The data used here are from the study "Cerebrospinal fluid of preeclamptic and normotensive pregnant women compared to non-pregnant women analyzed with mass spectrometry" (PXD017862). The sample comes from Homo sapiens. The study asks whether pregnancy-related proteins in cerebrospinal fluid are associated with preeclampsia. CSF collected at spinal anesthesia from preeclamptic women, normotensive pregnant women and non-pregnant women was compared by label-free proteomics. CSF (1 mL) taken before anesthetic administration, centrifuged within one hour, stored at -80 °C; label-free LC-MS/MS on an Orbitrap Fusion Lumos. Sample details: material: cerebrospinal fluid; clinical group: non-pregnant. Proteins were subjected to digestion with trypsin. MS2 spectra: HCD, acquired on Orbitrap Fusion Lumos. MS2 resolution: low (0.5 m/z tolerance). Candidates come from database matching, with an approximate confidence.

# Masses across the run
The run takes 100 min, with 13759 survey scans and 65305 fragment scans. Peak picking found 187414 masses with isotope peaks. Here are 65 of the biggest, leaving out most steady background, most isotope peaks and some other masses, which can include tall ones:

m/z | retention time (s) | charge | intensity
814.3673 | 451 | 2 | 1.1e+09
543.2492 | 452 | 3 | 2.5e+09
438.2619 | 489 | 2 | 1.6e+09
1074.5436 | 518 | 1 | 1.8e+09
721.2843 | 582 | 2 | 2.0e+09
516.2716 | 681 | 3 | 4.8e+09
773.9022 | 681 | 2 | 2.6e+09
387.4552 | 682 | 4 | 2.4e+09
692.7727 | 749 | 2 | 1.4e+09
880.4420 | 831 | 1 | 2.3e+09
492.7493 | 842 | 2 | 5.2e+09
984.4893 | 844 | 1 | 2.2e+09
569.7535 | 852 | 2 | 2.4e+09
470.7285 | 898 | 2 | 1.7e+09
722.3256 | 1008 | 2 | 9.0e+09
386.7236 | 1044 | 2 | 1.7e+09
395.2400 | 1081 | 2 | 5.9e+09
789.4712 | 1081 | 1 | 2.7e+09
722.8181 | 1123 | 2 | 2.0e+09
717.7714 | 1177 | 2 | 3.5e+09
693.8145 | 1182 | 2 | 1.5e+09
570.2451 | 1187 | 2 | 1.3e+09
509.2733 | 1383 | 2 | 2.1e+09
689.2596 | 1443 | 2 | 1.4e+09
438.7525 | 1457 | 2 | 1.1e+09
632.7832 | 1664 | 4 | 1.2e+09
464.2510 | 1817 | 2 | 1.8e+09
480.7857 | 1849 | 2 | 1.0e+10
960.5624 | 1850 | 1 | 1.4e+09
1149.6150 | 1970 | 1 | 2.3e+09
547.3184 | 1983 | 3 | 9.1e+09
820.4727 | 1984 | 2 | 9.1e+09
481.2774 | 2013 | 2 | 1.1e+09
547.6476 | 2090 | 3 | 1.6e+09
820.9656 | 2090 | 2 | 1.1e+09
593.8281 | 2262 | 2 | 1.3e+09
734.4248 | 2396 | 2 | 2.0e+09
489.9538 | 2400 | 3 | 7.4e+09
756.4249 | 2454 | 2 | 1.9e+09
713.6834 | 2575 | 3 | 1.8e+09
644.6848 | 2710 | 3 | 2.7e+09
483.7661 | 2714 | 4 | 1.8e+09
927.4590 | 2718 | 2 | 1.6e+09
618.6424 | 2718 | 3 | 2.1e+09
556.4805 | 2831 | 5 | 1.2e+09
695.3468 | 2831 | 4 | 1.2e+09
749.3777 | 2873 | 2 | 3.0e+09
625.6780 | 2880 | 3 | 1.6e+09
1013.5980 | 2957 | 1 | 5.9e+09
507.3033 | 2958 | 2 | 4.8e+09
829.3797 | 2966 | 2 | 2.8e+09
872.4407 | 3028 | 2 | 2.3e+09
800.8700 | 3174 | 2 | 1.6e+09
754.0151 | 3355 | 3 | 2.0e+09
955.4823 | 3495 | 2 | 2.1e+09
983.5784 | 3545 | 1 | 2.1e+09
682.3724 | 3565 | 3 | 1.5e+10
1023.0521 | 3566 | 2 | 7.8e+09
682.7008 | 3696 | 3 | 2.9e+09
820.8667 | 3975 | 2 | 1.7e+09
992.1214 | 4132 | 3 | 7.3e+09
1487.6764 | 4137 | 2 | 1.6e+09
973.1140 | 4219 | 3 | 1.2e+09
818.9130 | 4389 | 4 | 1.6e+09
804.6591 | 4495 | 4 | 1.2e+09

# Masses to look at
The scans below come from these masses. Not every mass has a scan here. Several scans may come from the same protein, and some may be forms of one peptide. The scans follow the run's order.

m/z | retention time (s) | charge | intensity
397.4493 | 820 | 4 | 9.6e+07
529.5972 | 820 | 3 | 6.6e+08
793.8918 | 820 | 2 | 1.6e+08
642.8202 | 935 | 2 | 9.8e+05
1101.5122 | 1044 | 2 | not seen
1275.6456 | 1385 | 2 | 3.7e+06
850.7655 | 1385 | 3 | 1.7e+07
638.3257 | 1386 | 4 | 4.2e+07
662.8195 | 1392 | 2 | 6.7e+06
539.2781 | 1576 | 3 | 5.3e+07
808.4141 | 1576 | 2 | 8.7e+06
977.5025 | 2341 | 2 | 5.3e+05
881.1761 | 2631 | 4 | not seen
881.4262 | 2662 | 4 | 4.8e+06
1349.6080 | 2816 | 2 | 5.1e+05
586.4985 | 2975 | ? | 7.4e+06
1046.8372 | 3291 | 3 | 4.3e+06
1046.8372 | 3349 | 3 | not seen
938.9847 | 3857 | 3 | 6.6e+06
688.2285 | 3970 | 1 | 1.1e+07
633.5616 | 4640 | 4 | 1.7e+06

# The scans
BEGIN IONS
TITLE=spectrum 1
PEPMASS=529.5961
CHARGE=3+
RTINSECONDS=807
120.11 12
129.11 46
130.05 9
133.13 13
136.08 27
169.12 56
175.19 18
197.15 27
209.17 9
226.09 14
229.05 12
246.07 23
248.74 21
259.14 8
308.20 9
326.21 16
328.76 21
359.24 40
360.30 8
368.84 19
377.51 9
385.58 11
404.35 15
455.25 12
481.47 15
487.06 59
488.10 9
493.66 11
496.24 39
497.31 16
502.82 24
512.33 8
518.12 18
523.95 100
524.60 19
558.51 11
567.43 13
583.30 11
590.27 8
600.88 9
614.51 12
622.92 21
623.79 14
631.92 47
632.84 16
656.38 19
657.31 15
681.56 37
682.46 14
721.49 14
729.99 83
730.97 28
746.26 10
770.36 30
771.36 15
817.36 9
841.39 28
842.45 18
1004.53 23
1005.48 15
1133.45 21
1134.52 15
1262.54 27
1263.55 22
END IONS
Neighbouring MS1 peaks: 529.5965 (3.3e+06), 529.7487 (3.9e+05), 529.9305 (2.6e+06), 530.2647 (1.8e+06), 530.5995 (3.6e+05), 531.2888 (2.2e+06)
Suggested sequence: KPVEEYANC[Carbamidomethyl]HLAR, 99%
Source protein: Serotransferrin (TF, P02787)
Interpreted peaks:
136.08 → imm. Y
175.19 → y1
226.09 → b2
246.07 → y2
248.74 → y4 2+
308.20 → b3-NH3
328.76 → y5 2+
359.24 → y3
360.30 → y3 iso1
385.58 → y6 2+
487.06 → y12 3+
496.24 → y4
497.31 → y4 iso1
502.82 → y8 2+
523.95 → p-H2O 3+
567.43 → y9 2+
583.30 → b5
622.92 → y10-H2O 2+
631.92 → y10 2+
656.38 → y5
681.56 → y11 2+
729.99 → y12 2+
746.26 → b6
770.36 → y6
771.36 → y6 iso1
817.36 → b7
841.39 → y7
842.45 → y7 iso1
1004.53 → y8
1005.48 → y8 iso1
1133.45 → y9
1134.52 → y9 iso1
1262.54 → y10
1263.55 → y10 iso1

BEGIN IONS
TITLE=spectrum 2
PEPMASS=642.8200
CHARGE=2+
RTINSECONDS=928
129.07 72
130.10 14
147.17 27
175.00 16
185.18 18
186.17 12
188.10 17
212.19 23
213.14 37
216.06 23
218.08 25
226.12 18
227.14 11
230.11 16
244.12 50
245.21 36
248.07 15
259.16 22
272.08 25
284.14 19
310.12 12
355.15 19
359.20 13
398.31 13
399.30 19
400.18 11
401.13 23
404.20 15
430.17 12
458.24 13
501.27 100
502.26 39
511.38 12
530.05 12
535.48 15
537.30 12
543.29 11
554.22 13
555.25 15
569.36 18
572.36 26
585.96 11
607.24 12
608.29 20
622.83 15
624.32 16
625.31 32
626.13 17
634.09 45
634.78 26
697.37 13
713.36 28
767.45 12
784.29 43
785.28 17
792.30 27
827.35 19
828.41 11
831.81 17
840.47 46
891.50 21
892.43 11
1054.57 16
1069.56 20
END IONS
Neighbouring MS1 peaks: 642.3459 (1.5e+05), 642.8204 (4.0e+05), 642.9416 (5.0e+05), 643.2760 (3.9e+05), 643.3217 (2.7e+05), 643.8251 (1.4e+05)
Suggested sequence: NTGGKNPDPWAK, 99%
Source protein: Serotransferrin (TF, P02787)
Interpreted peaks:
129.07 → y1-H2O
147.17 → y1
188.10 → a2
216.06 → b2
218.08 → y2
404.20 → y3
430.17 → a5
458.24 → b5
501.27 → y4
502.26 → y4 iso1
535.48 → y10 2+
554.22 → b6-H2O
555.25 → b6-NH3
572.36 → b6
585.96 → y11 2+
634.09 → p-H2O 2+
713.36 → y6
784.29 → b8
785.28 → b8 iso1
827.35 → y7
828.41 → y7 iso1
1069.56 → y10

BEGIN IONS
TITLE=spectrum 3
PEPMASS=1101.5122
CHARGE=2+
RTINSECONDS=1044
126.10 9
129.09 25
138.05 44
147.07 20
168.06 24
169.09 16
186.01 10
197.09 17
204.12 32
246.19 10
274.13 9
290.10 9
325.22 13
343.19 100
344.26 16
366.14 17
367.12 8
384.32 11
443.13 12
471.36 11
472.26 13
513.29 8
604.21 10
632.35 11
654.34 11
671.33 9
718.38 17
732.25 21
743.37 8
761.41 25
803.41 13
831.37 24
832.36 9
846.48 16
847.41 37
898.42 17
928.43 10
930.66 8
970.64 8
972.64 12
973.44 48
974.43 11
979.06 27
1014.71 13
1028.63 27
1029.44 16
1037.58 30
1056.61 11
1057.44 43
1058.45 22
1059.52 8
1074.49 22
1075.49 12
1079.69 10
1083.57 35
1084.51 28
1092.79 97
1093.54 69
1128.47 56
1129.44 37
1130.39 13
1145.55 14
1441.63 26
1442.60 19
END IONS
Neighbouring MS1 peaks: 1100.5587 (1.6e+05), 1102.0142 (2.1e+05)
Suggested sequence: no confident match

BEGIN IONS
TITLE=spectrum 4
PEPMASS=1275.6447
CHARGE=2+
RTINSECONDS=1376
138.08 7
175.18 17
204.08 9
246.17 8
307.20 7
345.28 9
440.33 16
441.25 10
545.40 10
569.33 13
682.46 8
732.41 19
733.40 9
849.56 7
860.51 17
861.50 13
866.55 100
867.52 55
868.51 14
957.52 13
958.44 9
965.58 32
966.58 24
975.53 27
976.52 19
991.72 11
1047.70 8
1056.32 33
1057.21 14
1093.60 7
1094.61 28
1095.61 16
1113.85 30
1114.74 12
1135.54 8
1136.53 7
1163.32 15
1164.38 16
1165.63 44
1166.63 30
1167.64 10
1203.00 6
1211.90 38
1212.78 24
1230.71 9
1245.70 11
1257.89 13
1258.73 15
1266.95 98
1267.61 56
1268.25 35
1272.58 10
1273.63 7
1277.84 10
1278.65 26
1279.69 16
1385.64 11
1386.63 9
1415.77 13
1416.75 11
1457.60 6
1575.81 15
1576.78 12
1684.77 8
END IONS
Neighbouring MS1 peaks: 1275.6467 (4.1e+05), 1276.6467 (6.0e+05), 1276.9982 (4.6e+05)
Suggested sequence: KPVDEYKDC[Carbamidomethyl]HLAQ[Deamidated]VPSHTVVAR, 90%
Source protein: Serotransferrin (TF, P02787)
Interpreted peaks:
175.18 → y1
246.17 → y2
307.20 → b3-H2O
345.28 → y3
440.33 → b4
545.40 → y5
569.33 → b5
682.46 → y6
732.41 → b6
733.40 → b6 iso1
849.56 → y8-NH3
860.51 → b7
866.55 → y8
867.52 → y8 iso1
957.52 → b8-H2O
965.58 → y9
966.58 → y9 iso1
975.53 → b8
976.52 → b8 iso1
991.72 → y17 2+
1056.32 → y18 2+
1094.61 → y10
1095.61 → y10 iso1
1113.85 → y19 2+
1135.54 → b9
1136.53 → b9 iso1
1163.32 → y20 2+
1165.63 → y11
1166.63 → y11 iso1
1211.90 → y21 2+
1266.95 → p-H2O 2+
1267.61 → p-NH3 2+
1272.58 → b10
1273.63 → b10 iso1
1278.65 → y12
1279.69 → y12 iso1
1385.64 → b11
1386.63 → b11 iso1
1415.77 → y13
1416.75 → y13 iso1
1575.81 → y14
1576.78 → y14 iso1
1684.77 → b14

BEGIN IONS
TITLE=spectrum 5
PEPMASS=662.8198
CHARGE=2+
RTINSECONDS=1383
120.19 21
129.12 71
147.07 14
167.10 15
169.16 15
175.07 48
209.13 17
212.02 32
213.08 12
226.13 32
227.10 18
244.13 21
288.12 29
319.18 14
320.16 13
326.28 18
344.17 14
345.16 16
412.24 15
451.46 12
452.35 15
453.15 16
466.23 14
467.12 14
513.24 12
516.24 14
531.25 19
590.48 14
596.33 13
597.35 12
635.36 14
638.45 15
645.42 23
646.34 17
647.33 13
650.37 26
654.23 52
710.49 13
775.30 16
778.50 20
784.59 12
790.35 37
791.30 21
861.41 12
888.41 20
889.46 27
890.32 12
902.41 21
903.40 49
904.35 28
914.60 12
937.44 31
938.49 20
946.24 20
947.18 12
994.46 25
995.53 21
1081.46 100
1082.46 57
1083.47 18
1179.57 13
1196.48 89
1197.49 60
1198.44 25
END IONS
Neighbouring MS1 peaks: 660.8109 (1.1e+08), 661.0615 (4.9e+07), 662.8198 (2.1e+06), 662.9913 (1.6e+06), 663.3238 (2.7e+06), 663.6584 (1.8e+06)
Suggested sequence: KDSGFQMNQ[Deamidated]LR, 70% or KDSGFQ[Deamidated]MNQLR, 15% or KDSGFQMN[Deamidated]QLR, 10%
Source protein: Serotransferrin (TF, P02787)
Interpreted peaks for the leading candidate:
120.19 → imm. F
175.07 → y1
226.13 → b2-H2O
244.13 → b2
288.12 → y2
513.24 → y4-H2O
531.25 → y4
790.35 → y6
791.30 → y6 iso1
937.44 → y7
938.49 → y7 iso1
994.46 → y8
1081.46 → y9
1082.46 → y9 iso1
1196.48 → y10
1197.49 → y10 iso1

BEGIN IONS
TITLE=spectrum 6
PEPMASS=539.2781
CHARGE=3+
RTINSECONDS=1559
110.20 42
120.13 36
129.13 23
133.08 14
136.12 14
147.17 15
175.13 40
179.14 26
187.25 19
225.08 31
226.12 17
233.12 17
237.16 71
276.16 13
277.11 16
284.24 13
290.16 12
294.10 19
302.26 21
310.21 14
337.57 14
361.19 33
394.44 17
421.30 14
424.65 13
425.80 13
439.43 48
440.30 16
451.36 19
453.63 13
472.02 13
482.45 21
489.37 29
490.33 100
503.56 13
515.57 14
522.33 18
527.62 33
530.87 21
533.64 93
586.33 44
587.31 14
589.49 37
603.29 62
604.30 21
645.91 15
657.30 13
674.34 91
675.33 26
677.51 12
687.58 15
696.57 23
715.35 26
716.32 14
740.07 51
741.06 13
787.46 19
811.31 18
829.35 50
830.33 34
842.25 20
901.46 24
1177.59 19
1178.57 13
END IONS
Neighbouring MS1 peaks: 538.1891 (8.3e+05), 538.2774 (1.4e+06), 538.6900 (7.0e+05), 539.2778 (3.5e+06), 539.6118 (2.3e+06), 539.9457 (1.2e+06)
Suggested sequence: HSTIFENLANKADR, 99%
Source protein: Serotransferrin (TF, P02787)
Interpreted peaks:
110.20 → imm. H
120.13 → imm. F
175.13 → y1
225.08 → b2
290.16 → y2
302.26 → y5 2+
361.19 → y3
394.44 → y7 2+
421.30 → b4-H2O
451.36 → y8 2+
472.02 → b8 2+
489.37 → y4
533.64 → p-H2O 3+
586.33 → b5
587.31 → b5 iso1
589.49 → y10 2+
603.29 → y5
604.30 → y5 iso1
645.91 → y11 2+
657.30 → y6-NH3
674.34 → y6
675.33 → y6 iso1
696.57 → y12 2+
715.35 → b6
716.32 → b6 iso1
740.07 → y13 2+
787.46 → y7
829.35 → b7
830.33 → b7 iso1
901.46 → y8
1177.59 → y10
1178.57 → y10 iso1

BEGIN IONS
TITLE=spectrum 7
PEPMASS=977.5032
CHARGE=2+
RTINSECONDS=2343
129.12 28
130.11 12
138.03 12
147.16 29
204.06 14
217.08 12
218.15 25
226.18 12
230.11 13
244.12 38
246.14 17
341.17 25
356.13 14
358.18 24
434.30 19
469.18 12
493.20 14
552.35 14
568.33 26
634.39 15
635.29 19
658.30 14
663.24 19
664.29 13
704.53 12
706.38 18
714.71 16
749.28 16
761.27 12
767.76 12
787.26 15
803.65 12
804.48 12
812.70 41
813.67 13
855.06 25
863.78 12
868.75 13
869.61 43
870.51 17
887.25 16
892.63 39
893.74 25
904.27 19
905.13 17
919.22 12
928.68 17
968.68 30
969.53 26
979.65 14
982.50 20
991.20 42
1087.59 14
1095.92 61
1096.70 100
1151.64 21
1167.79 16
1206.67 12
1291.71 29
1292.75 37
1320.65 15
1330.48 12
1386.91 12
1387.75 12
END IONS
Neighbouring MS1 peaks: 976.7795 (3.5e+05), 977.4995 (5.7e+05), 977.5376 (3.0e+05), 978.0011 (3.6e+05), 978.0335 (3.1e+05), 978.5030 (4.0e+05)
Suggested sequence: SETKDLLFRDDTVCLAK, 99%
Source protein: Serotransferrin (TF, P02787)
Interpreted peaks:
129.12 → y1-H2O
147.16 → y1
217.08 → b2
218.15 → y2
434.30 → y4
634.39 → y6
749.28 → y7
787.26 → b7
812.70 → b14 2+
869.61 → y15 2+
968.68 → p-H2O 2+
1167.79 → y10
1320.65 → b11

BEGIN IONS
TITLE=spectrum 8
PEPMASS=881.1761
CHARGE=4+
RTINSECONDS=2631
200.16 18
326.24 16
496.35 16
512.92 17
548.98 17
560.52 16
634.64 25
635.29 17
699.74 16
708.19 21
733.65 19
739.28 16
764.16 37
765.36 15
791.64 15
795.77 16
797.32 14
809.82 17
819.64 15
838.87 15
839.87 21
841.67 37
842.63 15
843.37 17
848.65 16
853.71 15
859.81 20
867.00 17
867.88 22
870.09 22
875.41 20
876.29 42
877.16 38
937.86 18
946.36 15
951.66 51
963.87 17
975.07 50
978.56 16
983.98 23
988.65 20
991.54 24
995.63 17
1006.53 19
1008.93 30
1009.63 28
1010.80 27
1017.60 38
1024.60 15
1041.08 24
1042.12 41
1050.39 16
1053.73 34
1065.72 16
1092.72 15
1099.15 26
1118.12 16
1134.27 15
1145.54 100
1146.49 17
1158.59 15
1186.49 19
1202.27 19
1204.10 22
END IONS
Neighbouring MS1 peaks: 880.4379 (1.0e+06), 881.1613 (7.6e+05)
Suggested sequence: NLNEKDYELLC[Carbamidomethyl]LDGTRKPVEEYAN[Deamidated]C[Carbamidomethyl]HLAR, 80%
Source protein: Serotransferrin (TF, P02787), if the peptide is right
Interpreted peaks:
200.16 → a2
496.35 → y4
560.52 → b9 2+
764.16 → y19 3+
951.66 → y16 2+
1006.53 → b8
1008.93 → y17 2+
1065.72 → y18 2+
1099.15 → y27 3+
1145.54 → y19 2+
1202.27 → y20 2+

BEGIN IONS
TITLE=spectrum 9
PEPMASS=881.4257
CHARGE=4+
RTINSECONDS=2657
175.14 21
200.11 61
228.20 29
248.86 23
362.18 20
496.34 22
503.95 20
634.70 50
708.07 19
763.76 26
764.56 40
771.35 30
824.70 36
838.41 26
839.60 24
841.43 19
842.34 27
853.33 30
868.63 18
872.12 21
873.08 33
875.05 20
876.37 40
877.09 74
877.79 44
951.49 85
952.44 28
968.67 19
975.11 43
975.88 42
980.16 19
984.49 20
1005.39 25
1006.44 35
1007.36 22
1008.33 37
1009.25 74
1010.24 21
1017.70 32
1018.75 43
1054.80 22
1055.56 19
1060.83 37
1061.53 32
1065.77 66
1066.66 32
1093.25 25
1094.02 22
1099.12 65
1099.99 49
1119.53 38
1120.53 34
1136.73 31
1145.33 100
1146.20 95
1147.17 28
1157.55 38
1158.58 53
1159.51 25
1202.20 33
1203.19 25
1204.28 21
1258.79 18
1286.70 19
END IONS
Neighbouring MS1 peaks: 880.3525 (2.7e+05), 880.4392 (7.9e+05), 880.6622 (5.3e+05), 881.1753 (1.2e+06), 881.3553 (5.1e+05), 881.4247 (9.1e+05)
Suggested sequence: NLNEKDYELLC[Carbamidomethyl]LDGTRKPVEEYAN[Deamidated]C[Carbamidomethyl]HLAR as its M+1 isotope, 90%
Source protein: Serotransferrin (TF, P02787)
Interpreted peaks:
175.14 → y1
200.11 → a2
228.20 → b2
248.86 → y4 2+
496.34 → y4
503.95 → b8 2+
634.70 → y16 3+
771.35 → y6
842.34 → y7
951.49 → y16 2+
1005.39 → y8
1006.44 → b8
1007.36 → b8 iso1
1009.25 → y17 2+
1065.77 → y18 2+
1099.12 → y27 3+
1119.53 → b9
1136.73 → y28 3+ or y19-H2O 2+
1145.33 → y19 2+
1202.20 → y20 2+
1258.79 → y21 2+

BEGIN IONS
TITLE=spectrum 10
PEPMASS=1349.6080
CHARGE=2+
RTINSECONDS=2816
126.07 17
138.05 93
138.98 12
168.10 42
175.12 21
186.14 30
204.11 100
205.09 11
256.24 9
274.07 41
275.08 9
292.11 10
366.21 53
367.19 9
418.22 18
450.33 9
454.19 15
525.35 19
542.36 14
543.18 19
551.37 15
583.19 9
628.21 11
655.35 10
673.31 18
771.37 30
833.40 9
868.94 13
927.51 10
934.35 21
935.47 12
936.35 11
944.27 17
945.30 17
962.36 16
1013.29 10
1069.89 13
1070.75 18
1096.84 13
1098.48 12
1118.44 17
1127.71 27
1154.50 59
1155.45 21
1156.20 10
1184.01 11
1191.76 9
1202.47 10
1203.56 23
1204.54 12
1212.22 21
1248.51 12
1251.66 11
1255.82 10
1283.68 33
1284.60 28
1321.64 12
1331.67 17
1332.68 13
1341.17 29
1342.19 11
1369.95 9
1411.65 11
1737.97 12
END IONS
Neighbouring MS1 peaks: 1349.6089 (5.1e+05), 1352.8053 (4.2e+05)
Suggested sequence: MGSGLNLC[Carbamidomethyl]EPNNKEGYYGYTGAFR, 99%
Source protein: Serotransferrin (TF, P02787)
Interpreted peaks:
175.12 → y1
418.22 → a5
450.33 → y4
542.36 → b6-H2O
543.18 → b6-NH3
551.37 → y5
655.35 → b7-H2O
673.31 → b7
771.37 → y7
833.40 → b8
868.94 → y15 2+
934.35 → y8 or a9
962.36 → b9
1069.89 → y18 2+
1154.50 → y10
1184.01 → y20 2+
1212.22 → y21 2+
1255.82 → y22 2+
1283.68 → y11
1284.60 → y11 iso1
1411.65 → y12

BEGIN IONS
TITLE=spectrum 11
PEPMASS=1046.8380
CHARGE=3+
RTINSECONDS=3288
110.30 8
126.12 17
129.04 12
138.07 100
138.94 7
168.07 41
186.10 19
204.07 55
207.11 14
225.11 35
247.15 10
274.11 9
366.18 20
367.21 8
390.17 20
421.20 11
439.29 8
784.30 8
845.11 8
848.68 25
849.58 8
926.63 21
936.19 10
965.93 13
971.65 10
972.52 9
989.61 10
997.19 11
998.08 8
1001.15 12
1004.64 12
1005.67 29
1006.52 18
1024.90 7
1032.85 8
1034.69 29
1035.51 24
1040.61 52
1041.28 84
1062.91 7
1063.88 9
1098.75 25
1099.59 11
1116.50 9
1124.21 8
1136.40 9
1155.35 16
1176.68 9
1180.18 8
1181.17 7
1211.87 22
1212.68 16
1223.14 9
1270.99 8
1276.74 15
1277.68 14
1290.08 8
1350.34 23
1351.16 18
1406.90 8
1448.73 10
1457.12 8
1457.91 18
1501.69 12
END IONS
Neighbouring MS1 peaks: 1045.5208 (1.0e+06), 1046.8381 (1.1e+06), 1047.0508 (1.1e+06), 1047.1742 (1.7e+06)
Suggested sequence: HSTIFENLANKADRDQ[Deamidated]YELLC[Carbamidomethyl]LDNTR as its M+1 isotope, 80% or HSTIFEN[Deamidated]LANKADRDQYELLC[Carbamidomethyl]LDNTR as its M+1 isotope, 10%
Source protein: Serotransferrin (TF, P02787)
Interpreted peaks for the leading candidate:
207.11 → b2-H2O
225.11 → b2
390.17 → y3
421.20 → b4-H2O
439.29 → b4
997.19 → y16-H2O 2+
1001.15 → y25 3+
1004.64 → y8
1040.61 → p-H2O 3+
1062.91 → y17 2+
1098.75 → y18 2+
1116.50 → y9-NH3
1124.21 → b19 2+
1155.35 → y19 2+
1276.74 → y21 2+
1350.34 → y22 2+
1406.90 → y23 2+
1457.12 → y24 2+

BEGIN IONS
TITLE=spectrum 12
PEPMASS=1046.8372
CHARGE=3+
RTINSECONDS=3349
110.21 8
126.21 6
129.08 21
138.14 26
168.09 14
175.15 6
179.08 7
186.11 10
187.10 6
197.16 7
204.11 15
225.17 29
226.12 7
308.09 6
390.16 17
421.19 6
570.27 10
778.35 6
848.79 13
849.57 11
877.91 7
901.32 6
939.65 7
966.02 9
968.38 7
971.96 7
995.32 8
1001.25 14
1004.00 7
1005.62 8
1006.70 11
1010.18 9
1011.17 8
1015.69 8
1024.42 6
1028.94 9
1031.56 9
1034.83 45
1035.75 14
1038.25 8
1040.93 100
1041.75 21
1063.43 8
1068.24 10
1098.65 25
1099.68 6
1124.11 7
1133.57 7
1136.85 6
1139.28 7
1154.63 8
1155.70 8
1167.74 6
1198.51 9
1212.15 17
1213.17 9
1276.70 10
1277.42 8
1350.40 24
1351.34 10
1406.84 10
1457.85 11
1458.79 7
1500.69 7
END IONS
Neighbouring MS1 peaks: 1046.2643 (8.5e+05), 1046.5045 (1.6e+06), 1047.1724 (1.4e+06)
Suggested sequence: HSTIFENLANKADRDQ[Deamidated]YELLC[Carbamidomethyl]LDNTR as its M+1 isotope, 90%
Source protein: Serotransferrin (TF, P02787)
Interpreted peaks:
110.21 → imm. H
175.15 → y1
197.16 → a2
225.17 → b2
308.09 → b3-H2O
390.16 → y3
421.19 → b4-H2O
778.35 → y6
971.96 → y24 3+
1001.25 → y25 3+
1040.93 → p-H2O 3+
1063.43 → y17 2+
1098.65 → y18 2+
1124.11 → b19 2+
1133.57 → y9
1212.15 → y20 2+
1276.70 → y21 2+
1350.40 → y22 2+
1406.84 → y23 2+
1500.69 → y25 2+

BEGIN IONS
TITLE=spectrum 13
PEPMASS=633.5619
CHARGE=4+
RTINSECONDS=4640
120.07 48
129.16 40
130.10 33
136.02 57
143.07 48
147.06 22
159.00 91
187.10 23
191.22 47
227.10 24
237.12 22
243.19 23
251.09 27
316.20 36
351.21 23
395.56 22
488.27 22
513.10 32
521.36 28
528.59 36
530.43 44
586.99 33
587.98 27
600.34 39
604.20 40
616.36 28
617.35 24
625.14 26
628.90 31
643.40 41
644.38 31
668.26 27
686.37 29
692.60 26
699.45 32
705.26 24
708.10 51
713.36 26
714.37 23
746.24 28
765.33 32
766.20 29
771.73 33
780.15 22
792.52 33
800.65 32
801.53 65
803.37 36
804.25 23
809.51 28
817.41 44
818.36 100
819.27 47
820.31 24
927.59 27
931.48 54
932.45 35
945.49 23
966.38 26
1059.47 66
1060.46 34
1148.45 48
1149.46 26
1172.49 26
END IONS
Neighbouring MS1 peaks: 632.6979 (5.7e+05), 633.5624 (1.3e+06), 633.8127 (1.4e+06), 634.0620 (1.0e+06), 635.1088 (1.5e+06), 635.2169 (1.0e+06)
Suggested sequence: SMGGKEDLIWELLNQAQ[Deamidated]EHFGK, 95%
Source protein: Serotransferrin (TF, P02787)
Interpreted peaks:
120.07 → imm. F
129.16 → y1-H2O
147.06 → y1
159.00 → imm. W
187.10 → y2-NH3
191.22 → a2
351.21 → y3
488.27 → y4
530.43 → y9 2+
586.99 → y10 2+
643.40 → y11 2+
705.26 → b7
708.10 → y12 2+
746.24 → y6
771.73 → y20 3+
817.41 → y7
818.36 → b8
819.27 → b8 iso1
927.59 → y8-H2O
931.48 → b9
932.45 → b9 iso1
945.49 → y8
1059.47 → y9
1060.46 → y9 iso1
1172.49 → y10

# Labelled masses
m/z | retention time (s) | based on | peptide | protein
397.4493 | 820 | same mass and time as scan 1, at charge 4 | KPVEEYANC[Carbamidomethyl]HLAR | TF
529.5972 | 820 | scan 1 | KPVEEYANC[Carbamidomethyl]HLAR | TF
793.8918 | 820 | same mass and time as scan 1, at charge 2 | KPVEEYANC[Carbamidomethyl]HLAR | TF
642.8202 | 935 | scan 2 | NTGGKNPDPWAK | TF
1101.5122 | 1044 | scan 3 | not assigned | -
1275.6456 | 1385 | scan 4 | KPVDEYKDC[Carbamidomethyl]HLAQ[Deamidated]VPSHTVVAR | TF
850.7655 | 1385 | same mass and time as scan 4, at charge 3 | KPVDEYKDC[Carbamidomethyl]HLAQ[Deamidated]VPSHTVVAR | TF
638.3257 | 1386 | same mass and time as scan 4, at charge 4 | KPVDEYKDC[Carbamidomethyl]HLAQ[Deamidated]VPSHTVVAR | TF
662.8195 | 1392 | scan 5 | KDSGFQMNQ[Deamidated]LR (site uncertain) | TF
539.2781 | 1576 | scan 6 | HSTIFENLANKADR | TF
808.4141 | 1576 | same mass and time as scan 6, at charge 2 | HSTIFENLANKADR | TF
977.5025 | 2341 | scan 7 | SETKDLLFRDDTVCLAK | TF
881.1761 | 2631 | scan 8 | NLNEKDYELLC[Carbamidomethyl]LDGTRKPVEEYAN[Deamidated]C[Carbamidomethyl]HLAR (uncertain) | TF, if the peptide is right
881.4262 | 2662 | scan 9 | NLNEKDYELLC[Carbamidomethyl]LDGTRKPVEEYAN[Deamidated]C[Carbamidomethyl]HLAR as its M+1 isotope | TF
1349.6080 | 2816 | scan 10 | MGSGLNLC[Carbamidomethyl]EPNNKEGYYGYTGAFR | TF
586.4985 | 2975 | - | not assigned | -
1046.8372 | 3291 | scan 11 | HSTIFENLANKADRDQ[Deamidated]YELLC[Carbamidomethyl]LDNTR as its M+1 isotope (uncertain) | TF
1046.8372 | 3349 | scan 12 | HSTIFENLANKADRDQ[Deamidated]YELLC[Carbamidomethyl]LDNTR as its M+1 isotope | TF
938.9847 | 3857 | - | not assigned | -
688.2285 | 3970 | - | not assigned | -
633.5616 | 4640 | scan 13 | SMGGKEDLIWELLNQAQ[Deamidated]EHFGK | TF

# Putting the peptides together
- Scans 1, 2, 4, 5, 6, 7, 9, 10, 11, 12 and 13: 10 peptides of Serotransferrin (TF, P02787). These scans cover residues 122-132, 226-295, 518-541, 560-600 and 643-659 of its 698 residues. Scan 8 may belong here too.